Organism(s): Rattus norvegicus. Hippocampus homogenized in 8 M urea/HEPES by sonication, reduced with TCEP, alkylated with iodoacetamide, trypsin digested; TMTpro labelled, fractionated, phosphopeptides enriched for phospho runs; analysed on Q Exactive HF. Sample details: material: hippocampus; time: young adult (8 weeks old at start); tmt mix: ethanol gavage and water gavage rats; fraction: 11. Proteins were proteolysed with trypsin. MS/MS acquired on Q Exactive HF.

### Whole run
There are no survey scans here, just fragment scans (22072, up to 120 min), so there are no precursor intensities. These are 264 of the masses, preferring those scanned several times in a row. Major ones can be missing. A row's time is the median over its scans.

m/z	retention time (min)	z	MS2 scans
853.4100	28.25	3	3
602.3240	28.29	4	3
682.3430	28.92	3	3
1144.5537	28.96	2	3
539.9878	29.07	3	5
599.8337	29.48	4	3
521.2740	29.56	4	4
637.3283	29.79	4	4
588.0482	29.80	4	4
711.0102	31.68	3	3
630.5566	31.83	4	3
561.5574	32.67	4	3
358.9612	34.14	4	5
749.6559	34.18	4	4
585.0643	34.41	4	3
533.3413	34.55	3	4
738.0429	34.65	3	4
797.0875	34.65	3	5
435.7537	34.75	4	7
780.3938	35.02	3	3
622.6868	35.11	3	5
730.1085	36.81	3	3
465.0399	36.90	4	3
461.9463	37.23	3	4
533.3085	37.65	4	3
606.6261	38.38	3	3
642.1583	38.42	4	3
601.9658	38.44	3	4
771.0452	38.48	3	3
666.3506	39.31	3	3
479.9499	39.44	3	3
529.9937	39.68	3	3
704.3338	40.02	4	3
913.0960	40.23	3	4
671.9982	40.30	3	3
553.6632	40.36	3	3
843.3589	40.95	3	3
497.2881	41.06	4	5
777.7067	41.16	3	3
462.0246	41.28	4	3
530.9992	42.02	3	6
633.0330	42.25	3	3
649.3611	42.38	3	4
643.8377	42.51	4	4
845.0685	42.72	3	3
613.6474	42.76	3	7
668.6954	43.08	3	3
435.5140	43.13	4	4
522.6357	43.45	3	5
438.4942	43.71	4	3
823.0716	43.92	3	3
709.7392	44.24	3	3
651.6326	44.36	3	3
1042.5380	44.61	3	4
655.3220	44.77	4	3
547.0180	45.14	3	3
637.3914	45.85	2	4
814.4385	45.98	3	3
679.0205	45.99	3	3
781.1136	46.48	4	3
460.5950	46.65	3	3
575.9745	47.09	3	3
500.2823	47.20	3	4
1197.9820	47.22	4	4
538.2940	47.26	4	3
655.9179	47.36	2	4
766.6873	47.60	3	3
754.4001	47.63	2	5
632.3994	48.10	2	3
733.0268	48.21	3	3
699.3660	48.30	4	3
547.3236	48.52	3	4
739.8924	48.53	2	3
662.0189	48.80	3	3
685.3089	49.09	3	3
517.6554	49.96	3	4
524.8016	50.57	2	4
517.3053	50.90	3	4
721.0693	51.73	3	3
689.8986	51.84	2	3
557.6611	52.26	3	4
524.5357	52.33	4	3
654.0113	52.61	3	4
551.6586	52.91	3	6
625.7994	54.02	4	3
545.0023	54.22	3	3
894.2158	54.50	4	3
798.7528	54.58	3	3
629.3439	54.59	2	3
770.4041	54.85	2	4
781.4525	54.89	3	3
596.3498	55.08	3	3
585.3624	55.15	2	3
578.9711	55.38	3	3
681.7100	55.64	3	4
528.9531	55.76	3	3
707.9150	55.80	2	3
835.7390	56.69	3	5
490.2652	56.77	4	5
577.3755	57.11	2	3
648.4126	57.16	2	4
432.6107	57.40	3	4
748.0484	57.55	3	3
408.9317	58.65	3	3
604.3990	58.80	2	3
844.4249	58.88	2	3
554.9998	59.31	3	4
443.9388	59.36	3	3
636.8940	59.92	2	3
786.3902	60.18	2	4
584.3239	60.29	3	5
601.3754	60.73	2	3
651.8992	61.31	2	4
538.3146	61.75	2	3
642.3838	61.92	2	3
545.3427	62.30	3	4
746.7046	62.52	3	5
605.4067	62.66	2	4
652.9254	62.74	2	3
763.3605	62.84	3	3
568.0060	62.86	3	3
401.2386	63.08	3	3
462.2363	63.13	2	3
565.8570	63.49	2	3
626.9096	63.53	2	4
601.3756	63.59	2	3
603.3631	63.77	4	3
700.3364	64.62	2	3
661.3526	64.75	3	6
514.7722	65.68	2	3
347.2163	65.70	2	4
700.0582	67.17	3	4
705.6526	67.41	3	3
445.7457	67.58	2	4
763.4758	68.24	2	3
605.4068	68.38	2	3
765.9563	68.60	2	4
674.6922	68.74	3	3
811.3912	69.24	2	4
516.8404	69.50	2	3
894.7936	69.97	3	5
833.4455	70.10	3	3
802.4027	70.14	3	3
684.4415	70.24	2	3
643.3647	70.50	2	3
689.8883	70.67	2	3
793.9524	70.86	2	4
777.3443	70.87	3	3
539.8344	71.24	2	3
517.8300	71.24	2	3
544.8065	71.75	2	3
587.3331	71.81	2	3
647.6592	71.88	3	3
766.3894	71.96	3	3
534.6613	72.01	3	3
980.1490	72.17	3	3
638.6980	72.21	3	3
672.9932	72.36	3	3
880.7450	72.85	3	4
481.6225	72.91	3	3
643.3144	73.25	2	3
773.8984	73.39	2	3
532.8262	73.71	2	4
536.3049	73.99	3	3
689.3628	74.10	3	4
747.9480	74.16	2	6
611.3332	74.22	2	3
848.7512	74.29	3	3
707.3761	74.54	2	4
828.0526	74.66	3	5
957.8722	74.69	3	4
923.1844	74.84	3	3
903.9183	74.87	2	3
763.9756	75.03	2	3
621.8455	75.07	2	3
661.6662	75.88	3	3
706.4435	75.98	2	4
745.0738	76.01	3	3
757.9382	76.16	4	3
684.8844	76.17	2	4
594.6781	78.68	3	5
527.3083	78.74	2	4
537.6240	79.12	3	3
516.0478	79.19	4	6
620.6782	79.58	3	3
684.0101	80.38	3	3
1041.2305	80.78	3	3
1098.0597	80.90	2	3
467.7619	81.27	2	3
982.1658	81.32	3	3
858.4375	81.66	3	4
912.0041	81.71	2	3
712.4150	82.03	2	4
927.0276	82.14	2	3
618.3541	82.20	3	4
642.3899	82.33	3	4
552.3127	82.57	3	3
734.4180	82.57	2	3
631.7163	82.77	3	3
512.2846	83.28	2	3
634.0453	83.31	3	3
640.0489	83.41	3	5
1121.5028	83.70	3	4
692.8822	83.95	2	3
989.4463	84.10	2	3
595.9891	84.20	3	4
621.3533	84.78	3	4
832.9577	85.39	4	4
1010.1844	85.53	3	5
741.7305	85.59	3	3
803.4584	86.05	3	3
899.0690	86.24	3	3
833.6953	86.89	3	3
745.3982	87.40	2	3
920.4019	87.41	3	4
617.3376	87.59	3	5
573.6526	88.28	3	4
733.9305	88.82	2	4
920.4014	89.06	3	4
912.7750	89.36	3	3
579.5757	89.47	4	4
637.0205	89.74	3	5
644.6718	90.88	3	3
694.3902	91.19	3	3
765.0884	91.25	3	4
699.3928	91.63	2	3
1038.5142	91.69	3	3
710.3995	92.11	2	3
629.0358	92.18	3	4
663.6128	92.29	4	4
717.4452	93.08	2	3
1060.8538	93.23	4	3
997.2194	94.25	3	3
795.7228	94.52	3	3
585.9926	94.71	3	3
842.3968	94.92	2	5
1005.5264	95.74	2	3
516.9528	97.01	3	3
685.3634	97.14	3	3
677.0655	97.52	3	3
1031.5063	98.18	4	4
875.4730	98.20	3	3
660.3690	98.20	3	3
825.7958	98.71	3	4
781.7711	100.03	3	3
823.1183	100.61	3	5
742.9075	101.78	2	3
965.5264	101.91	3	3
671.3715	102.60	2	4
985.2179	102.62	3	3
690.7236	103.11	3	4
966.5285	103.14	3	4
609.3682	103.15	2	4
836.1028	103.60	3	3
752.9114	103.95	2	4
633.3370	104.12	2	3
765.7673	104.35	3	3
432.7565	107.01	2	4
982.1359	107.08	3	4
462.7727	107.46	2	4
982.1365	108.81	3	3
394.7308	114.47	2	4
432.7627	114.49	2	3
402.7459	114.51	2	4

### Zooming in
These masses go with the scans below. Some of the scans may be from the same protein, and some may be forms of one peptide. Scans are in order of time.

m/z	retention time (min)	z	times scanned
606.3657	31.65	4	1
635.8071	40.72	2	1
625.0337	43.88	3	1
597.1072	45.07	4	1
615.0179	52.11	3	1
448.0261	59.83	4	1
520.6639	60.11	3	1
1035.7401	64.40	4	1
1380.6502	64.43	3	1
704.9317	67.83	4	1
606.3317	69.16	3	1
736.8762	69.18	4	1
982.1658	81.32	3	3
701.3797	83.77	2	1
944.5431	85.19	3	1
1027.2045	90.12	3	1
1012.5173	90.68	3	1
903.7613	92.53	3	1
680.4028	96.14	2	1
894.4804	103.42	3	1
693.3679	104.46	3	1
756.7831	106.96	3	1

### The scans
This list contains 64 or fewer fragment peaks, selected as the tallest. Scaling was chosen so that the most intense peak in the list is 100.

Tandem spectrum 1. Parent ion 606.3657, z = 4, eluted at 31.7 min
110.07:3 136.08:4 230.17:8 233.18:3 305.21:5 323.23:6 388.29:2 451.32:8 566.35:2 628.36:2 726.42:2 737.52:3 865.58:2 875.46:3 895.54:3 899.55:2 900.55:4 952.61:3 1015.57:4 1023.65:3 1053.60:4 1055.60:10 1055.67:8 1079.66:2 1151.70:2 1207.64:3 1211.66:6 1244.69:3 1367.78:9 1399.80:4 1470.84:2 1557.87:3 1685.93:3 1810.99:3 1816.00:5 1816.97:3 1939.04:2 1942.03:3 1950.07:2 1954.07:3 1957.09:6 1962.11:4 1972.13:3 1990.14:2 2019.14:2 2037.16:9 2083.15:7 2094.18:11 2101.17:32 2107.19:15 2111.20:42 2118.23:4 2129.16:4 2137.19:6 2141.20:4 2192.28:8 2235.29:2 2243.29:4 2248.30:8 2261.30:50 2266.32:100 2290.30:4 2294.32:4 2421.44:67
Ranking: no confident match

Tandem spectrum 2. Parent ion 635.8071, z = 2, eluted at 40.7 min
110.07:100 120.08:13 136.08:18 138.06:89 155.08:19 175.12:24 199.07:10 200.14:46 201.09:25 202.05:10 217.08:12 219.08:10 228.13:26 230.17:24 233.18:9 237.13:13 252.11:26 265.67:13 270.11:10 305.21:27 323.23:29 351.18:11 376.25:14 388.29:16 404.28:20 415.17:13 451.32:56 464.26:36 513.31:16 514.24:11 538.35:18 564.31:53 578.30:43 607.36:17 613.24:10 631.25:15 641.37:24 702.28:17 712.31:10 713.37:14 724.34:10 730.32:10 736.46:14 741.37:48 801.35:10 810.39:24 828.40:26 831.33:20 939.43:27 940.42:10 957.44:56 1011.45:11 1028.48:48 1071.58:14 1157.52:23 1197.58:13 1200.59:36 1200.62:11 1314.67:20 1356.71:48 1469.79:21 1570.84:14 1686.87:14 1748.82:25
Ranking: no peptide assigned

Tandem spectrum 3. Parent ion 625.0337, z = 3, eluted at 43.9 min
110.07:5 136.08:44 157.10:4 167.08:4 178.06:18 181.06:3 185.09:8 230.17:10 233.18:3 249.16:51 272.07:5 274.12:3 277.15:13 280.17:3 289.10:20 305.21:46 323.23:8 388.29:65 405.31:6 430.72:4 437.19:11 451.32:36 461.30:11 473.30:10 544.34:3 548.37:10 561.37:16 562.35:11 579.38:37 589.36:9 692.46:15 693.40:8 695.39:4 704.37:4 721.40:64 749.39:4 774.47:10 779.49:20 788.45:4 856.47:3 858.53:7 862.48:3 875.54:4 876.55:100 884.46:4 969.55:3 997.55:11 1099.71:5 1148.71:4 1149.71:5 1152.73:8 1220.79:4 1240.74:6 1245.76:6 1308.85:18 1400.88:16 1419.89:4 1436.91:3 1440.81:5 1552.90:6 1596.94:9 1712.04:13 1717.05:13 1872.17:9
Ranking:
1) YIC[+57.0215]QK[+304.2071]PSIQK[+304.2071] (prob. 99%)
Protein: E3 ubiquitin-protein ligase HUWE1 (Huwe1, P51593)
Labelled peaks: y1 451.32, y2 579.38, y3 692.46, y4 779.49, y5 876.55, y6 1308.85, y7 1436.91, y8 1596.94, b2 277.15, b3 437.19, b5 997.55, y2-18 561.37, y2-17 562.35, y5-18 858.53, y7-17 1419.89, a2 249.16, a5 969.55, internal PS-28 157.10, internal PS-18 167.08, internal PS 185.09, internal IC[+57.0215] 274.12, internal C[+57.0215]Q 289.10, internal C[+57.0215]QK[+304.2071] 721.40, Imm-Y 136.08, cleaved tag 305.21

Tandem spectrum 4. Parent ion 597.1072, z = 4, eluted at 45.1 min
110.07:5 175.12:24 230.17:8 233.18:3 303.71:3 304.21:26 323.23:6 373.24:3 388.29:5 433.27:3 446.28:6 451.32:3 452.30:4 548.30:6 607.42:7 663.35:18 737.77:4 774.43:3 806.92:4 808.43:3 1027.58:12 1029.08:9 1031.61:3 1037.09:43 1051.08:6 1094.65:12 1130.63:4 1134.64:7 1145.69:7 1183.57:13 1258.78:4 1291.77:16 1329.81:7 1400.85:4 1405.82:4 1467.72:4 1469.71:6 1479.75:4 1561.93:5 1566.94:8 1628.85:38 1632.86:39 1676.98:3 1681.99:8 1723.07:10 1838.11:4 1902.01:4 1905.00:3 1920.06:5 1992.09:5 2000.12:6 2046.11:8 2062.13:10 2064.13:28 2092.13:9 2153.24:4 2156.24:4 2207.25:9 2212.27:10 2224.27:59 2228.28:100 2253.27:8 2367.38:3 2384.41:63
Ranking:
1) [+304.2071]-QDK[+304.2071]NPVK[+304.2071]PLYDR (prob. 90%)
Protein: Family with sequence similarity 13, member C (Fam13c, A0ABK0LGU6)
Labelled peaks: y1 175.12, y5 663.35, y8 1291.77, y9 1405.82, y10 1838.11, b1 433.27, b2 548.30, b4 1094.65, b7 1723.07, b11^3 737.77

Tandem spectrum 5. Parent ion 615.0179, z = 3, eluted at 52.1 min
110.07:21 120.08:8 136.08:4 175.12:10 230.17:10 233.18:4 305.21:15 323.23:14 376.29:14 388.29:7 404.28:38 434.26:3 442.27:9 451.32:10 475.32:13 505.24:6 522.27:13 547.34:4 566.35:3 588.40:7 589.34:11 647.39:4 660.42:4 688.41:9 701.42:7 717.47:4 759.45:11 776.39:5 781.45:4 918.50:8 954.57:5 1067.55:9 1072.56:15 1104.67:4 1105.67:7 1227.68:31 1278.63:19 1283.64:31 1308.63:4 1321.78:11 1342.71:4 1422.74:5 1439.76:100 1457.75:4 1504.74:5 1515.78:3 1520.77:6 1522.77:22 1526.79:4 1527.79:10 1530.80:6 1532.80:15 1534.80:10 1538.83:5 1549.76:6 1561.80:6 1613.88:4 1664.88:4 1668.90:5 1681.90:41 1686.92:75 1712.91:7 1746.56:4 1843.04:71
Ranking:
1) [+304.2071]-VPDC[+57.0215]IK[+304.2071]PSYR (prob. 99%)
Protein: Jouberin (Ahi1, Q6DTM3)
Labelled peaks: y1 175.12, y4 522.27, y5 954.57, y7 1227.68, y8 1342.71, y9 1439.76, b1 404.28, b4 776.39, b6 1321.78, y4-17 505.24, y9-17 1422.74, a1 376.29, precursor 1843.04, internal PDC[+57.0215]IK[+304.2071] 918.50, Imm-Y 136.08, cleaved tag 305.21

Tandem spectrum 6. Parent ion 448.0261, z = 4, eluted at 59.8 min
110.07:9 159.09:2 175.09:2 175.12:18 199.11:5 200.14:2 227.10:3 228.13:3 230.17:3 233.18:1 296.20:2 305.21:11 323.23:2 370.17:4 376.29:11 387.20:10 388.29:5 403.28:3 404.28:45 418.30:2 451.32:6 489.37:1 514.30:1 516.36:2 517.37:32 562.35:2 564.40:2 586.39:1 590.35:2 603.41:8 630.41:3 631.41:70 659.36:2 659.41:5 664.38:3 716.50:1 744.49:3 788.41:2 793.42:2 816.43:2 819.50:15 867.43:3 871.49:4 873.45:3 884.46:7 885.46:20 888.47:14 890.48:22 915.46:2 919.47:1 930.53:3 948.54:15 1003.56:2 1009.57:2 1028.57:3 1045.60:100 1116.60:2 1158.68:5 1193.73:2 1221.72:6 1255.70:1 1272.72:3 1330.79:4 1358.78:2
Ranking:
1) [+304.2071]-VLNLPEK[+304.2071]PDR (prob. 99%)
Protein: Kelch repeat and BTB domain containing 11 (Kbtbd11, D4A5J1)
Labelled peaks: y1 175.12, y3 387.20, y4 819.50, y5 948.54, y6 1045.60, y7 1158.68, y8 1272.72, b1 404.28, b2 517.37, b3 631.41, b4 744.49, y3-17 370.17, y5-18 930.53, y6-17 1028.57, y6-18^2 514.30, y8-17 1255.70, a1 376.29, a2 489.37, a3 603.41, a4 716.50, internal PE-28 199.11, internal LN-28 200.14, internal PE 227.10, internal LN 228.13, internal EK[+304.2071] 562.35, internal PEK[+304.2071] 659.41, internal PEK[+304.2071]PD 871.49, cleaved tag 305.21

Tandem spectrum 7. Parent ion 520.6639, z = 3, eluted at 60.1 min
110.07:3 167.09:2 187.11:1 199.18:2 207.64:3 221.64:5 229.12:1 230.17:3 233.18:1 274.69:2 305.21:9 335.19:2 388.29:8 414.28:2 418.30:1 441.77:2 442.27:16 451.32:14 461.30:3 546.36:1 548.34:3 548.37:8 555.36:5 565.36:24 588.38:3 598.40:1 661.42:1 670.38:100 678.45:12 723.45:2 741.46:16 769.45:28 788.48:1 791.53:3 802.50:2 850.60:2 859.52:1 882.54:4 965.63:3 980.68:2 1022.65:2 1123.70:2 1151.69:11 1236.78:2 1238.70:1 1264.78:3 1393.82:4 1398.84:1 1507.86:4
Ranking:
1) [+304.2071]-HIDVLINK[+304.2071] (prob. 99%)
Protein: Sterol carrier protein 2 (Scp2, P11915)
Labelled peaks: y1 451.32, y2 565.36, y3 678.45, y4 791.53, b1 442.27, b1^2 221.64, b2 555.36, b3 670.38, b4 769.45, b5 882.54, b5^2 441.77, y2-17 548.34, y3-17 661.42, a1 414.28, a4 741.46, internal ID 229.12, Imm-H 110.07, cleaved tag 305.21

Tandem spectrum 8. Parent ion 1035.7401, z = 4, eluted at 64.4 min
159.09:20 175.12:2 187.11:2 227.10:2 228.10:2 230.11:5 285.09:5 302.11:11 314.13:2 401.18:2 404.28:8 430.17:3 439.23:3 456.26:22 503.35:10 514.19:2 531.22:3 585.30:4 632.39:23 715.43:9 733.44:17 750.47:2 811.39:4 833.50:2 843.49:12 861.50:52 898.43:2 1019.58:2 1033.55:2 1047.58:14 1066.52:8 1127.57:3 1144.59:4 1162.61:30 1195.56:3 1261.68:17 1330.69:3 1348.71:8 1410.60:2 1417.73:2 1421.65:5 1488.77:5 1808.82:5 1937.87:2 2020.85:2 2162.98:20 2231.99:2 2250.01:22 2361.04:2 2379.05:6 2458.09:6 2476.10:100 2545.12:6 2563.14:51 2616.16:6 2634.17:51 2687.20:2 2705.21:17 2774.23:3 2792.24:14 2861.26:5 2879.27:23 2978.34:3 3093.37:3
Ranking:
1) [+304.2071]-VVETQWDVSSAASPESPQEC[+57.0215]ARPEEPASPEEPPSR (prob. 99%)
Protein: Kelch repeat and BTB domain containing 11 (Kbtbd11, D4A5J1)
Labelled peaks: y1 175.12, y4 456.26, y5 585.30, y7 811.39, y8 898.43, y10 1066.52, y11 1195.56, y13 1421.65, y16 1808.82, y17 1937.87, y19 2162.98, y20 2250.01, y21 2379.05, y22 2476.10, y23 2563.14, y24 2634.17, y25 2705.21, y26 2792.24, y27 2879.27, y28 2978.34, y29 3093.37, b1 404.28, b2 503.35, b3 632.39, b4 733.44, b5 861.50, b6 1047.58, b7 1162.61, b8 1261.68, b9 1348.71, y4-17 439.23, y20-18 2231.99, y21-18 2361.04, y22-18 2458.09, y23-18 2545.12, y24-18 2616.16, y25-18 2687.20, y26-18 2774.23, y27-18 2861.26, b4-18 715.43, b5-18 843.49, b7-18 1144.59, b9-18 1330.69, b10-18 1417.73, b11-18 1488.77, a5 833.50, a6 1019.58, internal VS 187.11, internal PE 227.10, internal TQ 230.11, internal WD 302.11, internal SPE 314.13, internal WDV 401.18, internal QWD 430.17, internal TQWD 531.22, Imm-W 159.09

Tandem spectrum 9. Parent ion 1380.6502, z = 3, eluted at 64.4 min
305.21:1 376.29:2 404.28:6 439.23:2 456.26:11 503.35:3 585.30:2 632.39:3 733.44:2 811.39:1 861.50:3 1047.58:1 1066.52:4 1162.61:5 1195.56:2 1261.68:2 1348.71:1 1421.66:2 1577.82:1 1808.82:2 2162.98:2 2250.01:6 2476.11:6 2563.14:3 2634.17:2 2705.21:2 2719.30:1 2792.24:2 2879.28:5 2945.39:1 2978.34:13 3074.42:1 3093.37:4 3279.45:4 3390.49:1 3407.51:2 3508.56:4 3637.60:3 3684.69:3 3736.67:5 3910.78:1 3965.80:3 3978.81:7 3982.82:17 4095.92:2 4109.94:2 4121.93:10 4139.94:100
The same neutral mass as scan 8, in a different charge state and at about the same time. Shared peaks include scan 8's y22, y23, y24, y25, y26, y27, y28 and y29.
Ranking:
1) [+304.2071]-VVETQWDVSSAASPESPQEC[+57.0215]ARPEEPASPEEPPSR (prob. 99%)
Protein: Kelch repeat and BTB domain containing 11 (Kbtbd11, D4A5J1)
Labelled peaks: y4 456.26, y5 585.30, y7 811.39, y10 1066.52, y11 1195.56, y13 1421.66, y16 1808.82, y19 2162.98, y20 2250.01, y22 2476.11, y23 2563.14, y24 2634.17, y25 2705.21, y26 2792.24, y27 2879.28, y28 2978.34, y29 3093.37, y30 3279.45, y31 3407.51, y32 3508.56, y33 3637.60, y34 3736.67, b1 404.28, b2 503.35, b3 632.39, b4 733.44, b5 861.50, b6 1047.58, b7 1162.61, b8 1261.68, b9 1348.71, b12 1577.82, b22 2719.30, b24 2945.39, b25 3074.42, b31 3684.69, b34 3965.80, y4-17 439.23, y31-17 3390.49, a1 376.29, precursor 4139.94, cleaved tag 305.21

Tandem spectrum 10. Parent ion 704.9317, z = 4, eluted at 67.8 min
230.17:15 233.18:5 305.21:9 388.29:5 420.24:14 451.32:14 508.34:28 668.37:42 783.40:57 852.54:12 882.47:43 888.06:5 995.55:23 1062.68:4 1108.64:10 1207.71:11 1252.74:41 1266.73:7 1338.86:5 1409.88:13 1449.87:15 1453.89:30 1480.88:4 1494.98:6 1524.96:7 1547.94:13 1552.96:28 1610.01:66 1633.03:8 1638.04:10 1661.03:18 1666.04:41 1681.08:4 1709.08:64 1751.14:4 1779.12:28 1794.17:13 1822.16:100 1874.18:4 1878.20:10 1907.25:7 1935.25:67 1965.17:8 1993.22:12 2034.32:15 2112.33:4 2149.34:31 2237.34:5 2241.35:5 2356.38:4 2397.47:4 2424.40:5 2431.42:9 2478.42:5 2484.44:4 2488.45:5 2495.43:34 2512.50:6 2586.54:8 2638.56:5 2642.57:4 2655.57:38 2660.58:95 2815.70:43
Ranking:
1) [+304.2071]-DK[+304.2071]PLK[+304.2071]DVIIVDC[+57.0215]GK[+304.2071] (prob. 99%)
Protein: Peptidyl-prolyl cis-trans isomerase B (Ppib, P24368)
Labelled peaks: y1 451.32, y2 508.34, y3 668.37, y4 783.40, y5 882.47, y6 995.55, y7 1108.64, y8 1207.71, y12 1965.17, y13 2397.47, b1 420.24, b2 852.54, b4 1062.68, b5 1494.98, b6 1610.01, b7 1709.08, b8 1822.16, b9 1935.25, b10 2034.32, b11 2149.34, a7 1681.08, a8 1794.17, a9 1907.25, cleaved tag 305.21

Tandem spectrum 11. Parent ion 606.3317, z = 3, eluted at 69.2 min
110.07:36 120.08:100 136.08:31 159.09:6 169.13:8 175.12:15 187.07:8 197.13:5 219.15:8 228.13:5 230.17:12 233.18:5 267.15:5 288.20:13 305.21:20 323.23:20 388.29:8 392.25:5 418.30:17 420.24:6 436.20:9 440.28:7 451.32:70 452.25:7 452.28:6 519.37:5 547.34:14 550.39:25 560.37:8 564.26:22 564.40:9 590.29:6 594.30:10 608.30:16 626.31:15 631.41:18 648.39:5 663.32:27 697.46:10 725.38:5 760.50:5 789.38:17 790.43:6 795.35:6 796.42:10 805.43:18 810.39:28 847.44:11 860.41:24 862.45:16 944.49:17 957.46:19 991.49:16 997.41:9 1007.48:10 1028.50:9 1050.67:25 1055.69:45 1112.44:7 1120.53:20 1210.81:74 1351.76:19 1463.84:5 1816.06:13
Ranking:
1) [+304.2071]-LEEEGEEFVK[+304.2071] (prob. 99%)
Protein: Sterol carrier protein 2 (Scp2, P11915)
Labelled peaks: y1 451.32, y2 550.39, y3 697.46, b1 418.30, b2 547.34, b4 805.43, b5 862.45, b6 991.49, b7 1120.53, a3 648.39, Imm-F 120.08, cleaved tag 305.21

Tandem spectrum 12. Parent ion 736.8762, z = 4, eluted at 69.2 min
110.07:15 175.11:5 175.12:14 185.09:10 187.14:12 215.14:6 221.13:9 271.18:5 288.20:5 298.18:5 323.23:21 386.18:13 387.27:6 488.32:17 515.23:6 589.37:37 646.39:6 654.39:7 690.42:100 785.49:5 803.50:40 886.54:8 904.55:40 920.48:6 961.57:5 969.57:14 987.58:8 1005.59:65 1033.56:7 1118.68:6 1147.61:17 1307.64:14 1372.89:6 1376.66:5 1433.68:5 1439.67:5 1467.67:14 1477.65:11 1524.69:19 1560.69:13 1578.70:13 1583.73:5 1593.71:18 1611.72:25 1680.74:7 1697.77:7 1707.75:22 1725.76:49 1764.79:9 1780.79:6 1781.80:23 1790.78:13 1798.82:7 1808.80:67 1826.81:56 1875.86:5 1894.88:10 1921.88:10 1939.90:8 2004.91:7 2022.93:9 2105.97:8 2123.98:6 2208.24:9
Ranking:
1) [+304.2071]-TFHETLNC[+57.0215]C[+57.0215]GSNTLTTLTTTVLR (prob. 99%)
Protein: 26 kDa cell surface protein TAPA-1 (rCG_47614, A6HYA2)
Labelled peaks: y1 175.12, y2 288.20, y3 387.27, y4 488.32, y5 589.37, y6 690.42, y7 803.50, y8 904.55, y9 1005.59, y10 1118.68, b5 920.48, b6 1033.56, b7 1147.61, b8 1307.64, b9 1467.67, b10 1524.69, b11 1611.72, b12 1725.76, b13 1826.81, b14 1939.90, y2-17 271.18, y7-18 785.49, y8-18 886.54, y9-18 987.58, b11-18 1593.71, b12-18 1707.75, b13-18 1808.80, b14-18 1921.88, b15-18 2022.93, b16-18 2123.98, a9 1439.67, a11 1583.73, a12 1697.77, a13 1798.82, internal TL-28 187.14, internal TL 215.14, internal FHET 515.23, Imm-H 110.07

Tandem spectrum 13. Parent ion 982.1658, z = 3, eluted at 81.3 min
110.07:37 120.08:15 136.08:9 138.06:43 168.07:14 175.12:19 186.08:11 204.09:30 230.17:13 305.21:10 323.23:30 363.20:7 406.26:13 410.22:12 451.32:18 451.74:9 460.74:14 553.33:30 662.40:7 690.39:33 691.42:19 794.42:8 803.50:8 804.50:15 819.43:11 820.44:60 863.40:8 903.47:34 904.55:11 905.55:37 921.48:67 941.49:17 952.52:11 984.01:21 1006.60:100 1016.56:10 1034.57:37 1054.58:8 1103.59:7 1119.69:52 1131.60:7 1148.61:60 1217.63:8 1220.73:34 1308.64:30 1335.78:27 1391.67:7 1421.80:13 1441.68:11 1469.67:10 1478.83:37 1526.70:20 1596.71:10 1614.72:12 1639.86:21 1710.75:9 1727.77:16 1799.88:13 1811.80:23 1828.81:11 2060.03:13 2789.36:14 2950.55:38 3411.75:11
Same neutral mass as scan 12, at another charge, but 12 min later. The peaks in common include that scan's y1, y7 and y8.
Ranking:
1) [+304.2071]-TFHETLNC[+57.0215]C[+57.0215]GSNTLTTLTTTVLR (prob. 90%)
Protein: 26 kDa cell surface protein TAPA-1 (rCG_47614, A6HYA2)
Labelled peaks: y1 175.12, y7 803.50, y8 904.55, b1 406.26, b2 553.33, b3 690.39, b4 819.43, b4^2 410.22, b5^2 460.74, b5-18^2 451.74, a3 662.40, Imm-H 110.07, Imm-F 120.08, cleaved tag 305.21

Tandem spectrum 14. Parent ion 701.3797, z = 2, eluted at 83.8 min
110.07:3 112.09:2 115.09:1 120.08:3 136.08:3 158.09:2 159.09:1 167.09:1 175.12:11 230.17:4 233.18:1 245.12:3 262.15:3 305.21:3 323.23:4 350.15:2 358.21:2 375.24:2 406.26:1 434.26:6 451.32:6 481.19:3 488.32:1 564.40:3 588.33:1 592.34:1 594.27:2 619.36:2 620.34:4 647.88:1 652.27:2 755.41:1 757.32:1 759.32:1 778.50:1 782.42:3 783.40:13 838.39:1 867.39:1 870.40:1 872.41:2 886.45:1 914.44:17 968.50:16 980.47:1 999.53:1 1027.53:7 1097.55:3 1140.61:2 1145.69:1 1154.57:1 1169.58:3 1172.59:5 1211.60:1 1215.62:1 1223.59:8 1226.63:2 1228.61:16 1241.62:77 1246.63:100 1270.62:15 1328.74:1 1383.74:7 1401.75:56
Ranking:
1) [+304.2071]-EWYMIISR (prob. 99%)
Protein: E3 ubiquitin-protein ligase HUWE1 (Huwe1, P51593)
Labelled peaks: y1 175.12, y2 262.15, y3 375.24, y4 488.32, y5 619.36, y6 782.42, y7 968.50, b1 434.26, b2 620.34, b3 783.40, b4 914.44, b5 1027.53, b6 1140.61, y1-17 158.09, y2-17 245.12, y3-17 358.21, a1 406.26, a2 592.34, a3 755.41, a4 886.45, a5 999.53, precursor 1401.75, internal WYM 481.19, internal WYMI 594.27, Imm-R-17 112.09, Imm-Y 136.08, Imm-W 159.09, cleaved tag 305.21

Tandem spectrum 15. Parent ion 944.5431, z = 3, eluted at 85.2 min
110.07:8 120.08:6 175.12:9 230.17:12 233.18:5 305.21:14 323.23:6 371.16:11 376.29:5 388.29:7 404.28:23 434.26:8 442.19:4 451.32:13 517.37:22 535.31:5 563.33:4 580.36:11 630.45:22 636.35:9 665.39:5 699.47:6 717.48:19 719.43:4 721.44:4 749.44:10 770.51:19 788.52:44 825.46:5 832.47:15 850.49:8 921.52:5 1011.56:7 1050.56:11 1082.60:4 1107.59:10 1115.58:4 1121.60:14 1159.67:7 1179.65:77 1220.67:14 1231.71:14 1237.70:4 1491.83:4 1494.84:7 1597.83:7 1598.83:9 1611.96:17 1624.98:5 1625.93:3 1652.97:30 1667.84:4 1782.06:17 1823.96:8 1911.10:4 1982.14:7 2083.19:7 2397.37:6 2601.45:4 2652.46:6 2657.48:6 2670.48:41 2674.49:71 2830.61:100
Ranking:
1) [+304.2071]-ETTITAEGLK[+304.2071]PASVYVFQIR (prob. 99%)
Protein: receptor protein-tyrosine kinase (Epha5, F1M7W0)
Labelled peaks: y1 175.12, y4 563.33, y6 825.46, y8 1011.56, y9 1082.60, y10 1179.65, y11 1611.96, y13 1782.06, y14 1911.10, y15 1982.14, y16 2083.19, b1 434.26, b2 535.31, b3 636.35, b4 749.44, b5 850.49, b6 921.52, b7 1050.56, b8 1107.59, b9 1220.67, b10 1652.97, b5-18 832.47, a4 721.44, a10 1624.98, Imm-F 120.08, cleaved tag 305.21

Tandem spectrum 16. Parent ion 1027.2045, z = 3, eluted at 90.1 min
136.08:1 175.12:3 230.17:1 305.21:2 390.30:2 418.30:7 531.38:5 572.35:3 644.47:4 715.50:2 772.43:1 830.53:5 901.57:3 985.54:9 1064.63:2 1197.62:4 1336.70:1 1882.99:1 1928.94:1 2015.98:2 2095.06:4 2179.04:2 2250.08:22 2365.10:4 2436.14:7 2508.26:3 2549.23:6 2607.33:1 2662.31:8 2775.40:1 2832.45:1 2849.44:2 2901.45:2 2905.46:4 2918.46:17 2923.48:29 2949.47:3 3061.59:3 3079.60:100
Ranking:
1) [+304.2071]-LLLADAYSGC[+57.0215]MAGVRPDNVAEVVAGAR (prob. 99%)
Protein: Kelch repeat and BTB domain containing 11 (Kbtbd11, D4A5J1)
Labelled peaks: y1 175.12, y6 572.35, y8 772.43, y10 985.54, y12 1197.62, y19 1928.94, y20 2015.98, y21 2179.04, y22 2250.08, y23 2365.10, y24 2436.14, y25 2549.23, y26 2662.31, b1 418.30, b2 531.38, b3 644.47, b4 715.50, b5 830.53, b6 901.57, b7 1064.63, b15 1882.99, b17 2095.06, b21 2508.26, b22 2607.33, y13-17 1336.70, a1 390.30, precursor 3079.60, Imm-Y 136.08, cleaved tag 305.21

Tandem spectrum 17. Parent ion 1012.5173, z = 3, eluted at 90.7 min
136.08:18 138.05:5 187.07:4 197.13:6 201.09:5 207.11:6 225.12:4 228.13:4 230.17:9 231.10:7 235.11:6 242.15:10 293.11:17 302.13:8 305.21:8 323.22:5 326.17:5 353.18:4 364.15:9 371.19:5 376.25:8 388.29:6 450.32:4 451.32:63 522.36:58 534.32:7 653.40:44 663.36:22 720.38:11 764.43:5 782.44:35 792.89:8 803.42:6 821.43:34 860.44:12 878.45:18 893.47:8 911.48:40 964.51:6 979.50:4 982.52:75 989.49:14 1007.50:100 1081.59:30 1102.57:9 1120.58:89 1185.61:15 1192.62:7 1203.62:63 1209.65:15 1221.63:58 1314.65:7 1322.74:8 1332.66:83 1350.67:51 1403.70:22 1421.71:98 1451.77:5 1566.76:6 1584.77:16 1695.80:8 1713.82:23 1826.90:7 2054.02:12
Ranking:
1) [+304.2071]-AGTEGTGELTEAYELQVAEEMAK[+304.2071] (prob. 99%)
Protein: Jouberin (Ahi1, Q6DTM3)
Labelled peaks: y1 451.32, y2 522.36, y3 653.40, y4 782.44, y5 911.48, y6 982.52, y7 1081.59, y8 1209.65, y9 1322.74, y10 1451.77, b1 376.25, b3 534.32, b4 663.36, b5 720.38, b6 821.43, b7 878.45, b8 1007.50, b9 1120.58, b10 1221.63, b11 1350.67, b12 1421.71, b13 1584.77, b14 1713.82, b15 1826.90, b17 2054.02, y4-18 764.43, y5-18 893.47, y6-18 964.51, y8-17 1192.62, b6-18 803.42, b7-18 860.44, b8-18 989.49, b9-18 1102.57, b10-18 1203.62, b11-18 1332.66, b12-18 1403.70, b13-18 1566.76, b14-18 1695.80, a8 979.50, internal EG 187.07, internal EA 201.09, internal AY-28 207.11, internal QV 228.13, internal TE 231.10, internal AY 235.11, internal LQ 242.15, internal YE 293.11, internal TEA 302.13, internal ELQ-18 353.18, internal EAY 364.15, internal ELQ 371.19, Imm-Y 136.08, cleaved tag 305.21

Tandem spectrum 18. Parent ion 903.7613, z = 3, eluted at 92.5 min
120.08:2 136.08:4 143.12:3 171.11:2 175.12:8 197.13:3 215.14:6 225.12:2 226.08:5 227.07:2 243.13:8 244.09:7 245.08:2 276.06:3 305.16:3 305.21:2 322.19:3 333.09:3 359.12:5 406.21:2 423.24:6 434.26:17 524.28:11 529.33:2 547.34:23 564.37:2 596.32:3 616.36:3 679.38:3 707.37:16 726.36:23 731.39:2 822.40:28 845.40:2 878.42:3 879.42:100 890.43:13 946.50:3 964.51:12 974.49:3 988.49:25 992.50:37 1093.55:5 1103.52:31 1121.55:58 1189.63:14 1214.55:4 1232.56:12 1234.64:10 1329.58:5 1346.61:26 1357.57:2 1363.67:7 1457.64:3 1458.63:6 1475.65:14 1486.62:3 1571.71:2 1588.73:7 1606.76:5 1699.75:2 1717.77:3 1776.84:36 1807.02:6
Ranking:
1) [+304.2071]-ELC[+57.0215]DGLELENEDVYMATTFR (prob. 99%)
Protein: Cytosolic 10-formyltetrahydrofolate dehydrogenase (Aldh1l1, P28037)
Labelled peaks: y1 175.12, y2 322.19, y3 423.24, y4 524.28, y6 726.36, y8 988.49, y9 1103.52, y10 1232.56, y11 1346.61, y12 1475.65, y13 1588.73, y14 1717.77, b1 434.26, b2 547.34, b3 707.37, b4 822.40, b5 879.42, b6 992.50, b7 1121.55, b8 1234.64, b9 1363.67, b11 1606.76, y2-17 305.16, y3-17 406.21, y10-18 1214.55, y11-17 1329.58, y12-18 1457.64, y12-17 1458.63, y13-17 1571.71, y14-18 1699.75, b2-18 529.33, b6-18 974.49, a3 679.38, a6 964.51, a7 1093.55, internal GL-28 143.12, internal GL 171.11, internal LE-28 215.14, internal LE-18 225.12, internal EN-18 226.08, internal ED-18 227.07, internal LE 243.13, internal EN 244.09, internal ED 245.08, internal C[+57.0215]D 276.06, internal C[+57.0215]DG 333.09, internal NED 359.12, Imm-F 120.08, Imm-Y 136.08, cleaved tag 305.21

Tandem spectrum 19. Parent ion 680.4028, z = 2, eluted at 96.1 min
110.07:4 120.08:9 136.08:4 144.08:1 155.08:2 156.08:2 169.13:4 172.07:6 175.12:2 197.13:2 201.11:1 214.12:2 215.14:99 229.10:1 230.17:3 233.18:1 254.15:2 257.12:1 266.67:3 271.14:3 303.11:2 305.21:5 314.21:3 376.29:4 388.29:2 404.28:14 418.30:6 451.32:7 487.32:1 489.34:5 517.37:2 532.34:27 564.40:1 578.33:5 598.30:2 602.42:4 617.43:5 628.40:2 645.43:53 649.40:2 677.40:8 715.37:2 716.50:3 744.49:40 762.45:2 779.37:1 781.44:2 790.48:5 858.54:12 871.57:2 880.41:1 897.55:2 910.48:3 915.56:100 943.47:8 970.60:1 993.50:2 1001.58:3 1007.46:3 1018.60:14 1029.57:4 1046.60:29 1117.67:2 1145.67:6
Ranking:
1) [+304.2071]-VQLVNGMVPV (prob. 99%)
Protein: receptor protein-tyrosine kinase (Epha5, F1M7W0)
Labelled peaks: y2 215.14, y3 314.21, b1 404.28, b2 532.34, b3 645.43, b4 744.49, b5 858.54, b6 915.56, b7 1046.60, b8 1145.67, y2-18 197.13, b3-17 628.40, b6-18 897.55, b7-17 1029.57, a1 376.29, a3 617.43, a4 716.50, a7 1018.60, a8 1117.67, internal NG-28 144.08, internal NG 172.07, internal VN 214.12, internal VNG 271.14, internal NGM 303.11, cleaved tag 305.21

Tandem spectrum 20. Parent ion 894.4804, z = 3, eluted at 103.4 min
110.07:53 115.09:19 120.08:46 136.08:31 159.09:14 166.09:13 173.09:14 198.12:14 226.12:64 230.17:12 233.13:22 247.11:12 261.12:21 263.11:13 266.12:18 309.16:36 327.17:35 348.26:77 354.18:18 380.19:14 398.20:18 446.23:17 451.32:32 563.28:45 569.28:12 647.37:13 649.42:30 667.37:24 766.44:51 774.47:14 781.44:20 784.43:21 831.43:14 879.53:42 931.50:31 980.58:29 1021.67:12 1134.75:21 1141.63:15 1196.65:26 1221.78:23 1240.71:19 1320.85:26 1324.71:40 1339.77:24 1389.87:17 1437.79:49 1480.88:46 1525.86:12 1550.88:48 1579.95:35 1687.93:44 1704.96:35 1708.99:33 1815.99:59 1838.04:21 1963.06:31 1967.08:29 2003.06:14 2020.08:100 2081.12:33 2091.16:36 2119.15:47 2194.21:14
Ranking:
1) [+304.2071]-QSFVLTTDQIIHQFGVPQTAF (prob. 99%)
Protein: Jouberin (Ahi1, Q6DTM3)
Labelled peaks: y1 166.09, y5 563.28, b3 667.37, b4 766.44, b5 879.53, b6 980.58, b8 1196.65, b9 1324.71, b10 1437.79, b11 1550.88, b12 1687.93, b13 1815.99, b14 1963.06, b15 2020.08, b16 2119.15, b15-17 2003.06, a16 2091.16, internal TA 173.09, internal PQ-28 198.12, internal PQ 226.12, internal HQ 266.12, internal PQT-18 309.16, internal PQT 327.17, internal PQTA 398.20, Imm-H 110.07, Imm-F 120.08

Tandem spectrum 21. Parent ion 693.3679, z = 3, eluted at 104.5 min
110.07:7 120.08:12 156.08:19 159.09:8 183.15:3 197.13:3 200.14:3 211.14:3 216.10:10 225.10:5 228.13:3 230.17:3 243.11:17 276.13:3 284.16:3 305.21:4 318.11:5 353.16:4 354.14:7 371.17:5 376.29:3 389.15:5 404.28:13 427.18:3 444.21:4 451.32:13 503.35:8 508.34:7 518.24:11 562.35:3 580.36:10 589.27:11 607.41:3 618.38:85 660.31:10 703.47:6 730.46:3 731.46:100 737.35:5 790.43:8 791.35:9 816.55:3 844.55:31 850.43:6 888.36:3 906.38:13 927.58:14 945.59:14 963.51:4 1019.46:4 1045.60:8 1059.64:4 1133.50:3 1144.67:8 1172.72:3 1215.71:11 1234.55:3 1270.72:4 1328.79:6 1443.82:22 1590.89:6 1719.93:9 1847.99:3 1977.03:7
Ranking:
1) [+304.2071]-VVDLITNLDMAAFQSH (prob. 99%)
Protein: E3 ubiquitin-protein ligase HUWE1 (Huwe1, P51593)
Labelled peaks: y1 156.08, y2 243.11, y3 371.17, y4 518.24, y5 589.27, y6 660.31, y7 791.35, y8 906.38, y9 1019.46, y10 1133.50, y11 1234.55, b1 404.28, b2 503.35, b3 618.38, b4 731.46, b5 844.55, b6 945.59, b7 1059.64, b8 1172.72, y2-18 225.10, y3-18 353.16, y3-17 354.14, y8-18 888.36, b6-18 927.58, b9-17 1270.72, a1 376.29, a4 703.47, a5 816.55, internal NL-28 200.14, internal TN 216.10, internal NL 228.13, internal FQ 276.13, internal DMA 318.11, internal DMAA 389.15, internal TNLD 444.21, Imm-H 110.07, Imm-F 120.08, cleaved tag 305.21

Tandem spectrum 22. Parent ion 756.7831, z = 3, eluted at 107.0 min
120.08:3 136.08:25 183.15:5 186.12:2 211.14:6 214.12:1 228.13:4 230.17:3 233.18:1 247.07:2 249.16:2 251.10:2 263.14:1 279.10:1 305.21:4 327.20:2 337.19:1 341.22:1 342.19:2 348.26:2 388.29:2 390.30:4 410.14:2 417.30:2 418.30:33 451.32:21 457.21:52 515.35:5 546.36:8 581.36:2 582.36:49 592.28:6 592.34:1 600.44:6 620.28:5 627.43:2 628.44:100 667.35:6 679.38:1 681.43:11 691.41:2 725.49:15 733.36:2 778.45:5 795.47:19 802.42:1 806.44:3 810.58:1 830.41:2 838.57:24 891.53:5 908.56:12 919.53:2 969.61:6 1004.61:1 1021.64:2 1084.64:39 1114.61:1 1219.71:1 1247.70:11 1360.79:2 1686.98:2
Ranking:
1) [+304.2071]-IPIPLMDYILNVMK[+304.2071] (prob. 99%)
Protein: E3 ubiquitin-protein ligase HUWE1 (Huwe1, P51593)
Labelled peaks: y1 451.32, y2 582.36, y3 681.43, y3^2 341.22, y4 795.47, y5 908.56, y6 1021.64, b1 418.30, b2 515.35, b3 628.44, b4 725.49, b5 838.57, b6 969.61, b7 1084.64, b8 1247.70, b9 1360.79, b12 1686.98, y4-17 778.45, y5-17 891.53, y6-17 1004.61, a1 390.30, a3 600.44, a5 810.58, a8 1219.71, internal PI-28 183.15, internal NV-28 186.12, internal PI 211.14, internal NV 214.12, internal LN 228.13, internal MD 247.07, internal DY-28 251.10, internal DY 279.10, internal LNV 327.20, internal PLM 342.19, internal MDY 410.14, internal PLMD 457.21, internal PLMDY 620.28, internal PIPLMD 667.35, internal PLMDYI 733.36, Imm-Y 136.08, cleaved tag 305.21

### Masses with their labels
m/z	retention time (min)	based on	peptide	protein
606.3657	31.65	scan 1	unknown	-
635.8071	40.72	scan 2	unknown	-
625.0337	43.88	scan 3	YIC[+57.0215]QK[+304.2071]PSIQK[+304.2071]	Huwe1
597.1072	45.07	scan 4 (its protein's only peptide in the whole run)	[+304.2071]-QDK[+304.2071]NPVK[+304.2071]PLYDR	Fam13c (rests on one peptide)
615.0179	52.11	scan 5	[+304.2071]-VPDC[+57.0215]IK[+304.2071]PSYR	Ahi1
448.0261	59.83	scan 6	[+304.2071]-VLNLPEK[+304.2071]PDR	Kbtbd11
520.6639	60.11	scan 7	[+304.2071]-HIDVLINK[+304.2071]	Scp2
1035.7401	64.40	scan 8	[+304.2071]-VVETQWDVSSAASPESPQEC[+57.0215]ARPEEPASPEEPPSR	Kbtbd11
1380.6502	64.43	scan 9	[+304.2071]-VVETQWDVSSAASPESPQEC[+57.0215]ARPEEPASPEEPPSR	Kbtbd11
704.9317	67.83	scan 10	[+304.2071]-DK[+304.2071]PLK[+304.2071]DVIIVDC[+57.0215]GK[+304.2071]	Ppib
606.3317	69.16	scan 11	[+304.2071]-LEEEGEEFVK[+304.2071]	Scp2
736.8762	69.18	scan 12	[+304.2071]-TFHETLNC[+57.0215]C[+57.0215]GSNTLTTLTTTVLR	26 kDa cell surface protein TAPA-1 (A6HYA2)
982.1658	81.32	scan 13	[+304.2071]-TFHETLNC[+57.0215]C[+57.0215]GSNTLTTLTTTVLR	26 kDa cell surface protein TAPA-1 (A6HYA2)
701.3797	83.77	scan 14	[+304.2071]-EWYMIISR	Huwe1
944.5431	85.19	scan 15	[+304.2071]-ETTITAEGLK[+304.2071]PASVYVFQIR	Epha5
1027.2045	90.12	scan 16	[+304.2071]-LLLADAYSGC[+57.0215]MAGVRPDNVAEVVAGAR	Kbtbd11
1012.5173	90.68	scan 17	[+304.2071]-AGTEGTGELTEAYELQVAEEMAK[+304.2071]	Ahi1
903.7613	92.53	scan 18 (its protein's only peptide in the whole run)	[+304.2071]-ELC[+57.0215]DGLELENEDVYMATTFR	Aldh1l1 (rests on one peptide)
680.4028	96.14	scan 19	[+304.2071]-VQLVNGMVPV	Epha5
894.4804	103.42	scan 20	[+304.2071]-QSFVLTTDQIIHQFGVPQTAF	Ahi1
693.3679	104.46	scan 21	[+304.2071]-VVDLITNLDMAAFQSH	Huwe1
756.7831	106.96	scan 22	[+304.2071]-IPIPLMDYILNVMK[+304.2071]	Huwe1

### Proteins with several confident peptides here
- Scans 3, 14, 21 and 22: 4 peptides of E3 ubiquitin-protein ligase HUWE1 (Huwe1, P51593). These scans cover residues 435-450, 773-782, 838-851 and 4144-4151 of its 4454 residues.
- Scans 5, 17 and 20: 3 peptides of Jouberin (Ahi1, Q6DTM3). These scans cover residues 33-55, 390-399 and 870-890 of its 1047 residues.
- Scans 6, 8, 9 and 16: 3 peptides of Kelch repeat and BTB domain containing 11 (Kbtbd11, D4A5J1). These scans cover residues 80-114, 192-218 and 618-627 of its 633 residues.
- Scans 7 and 11: 2 peptides of Sterol carrier protein 2 (Scp2, P11915). These scans cover residues 143-150 and 444-453 of its 547 residues.
- Scans 15 and 19: 2 peptides of receptor protein-tyrosine kinase (Epha5, F1M7W0). These scans cover residues 524-543 and 1031-1040 of its 1040 residues.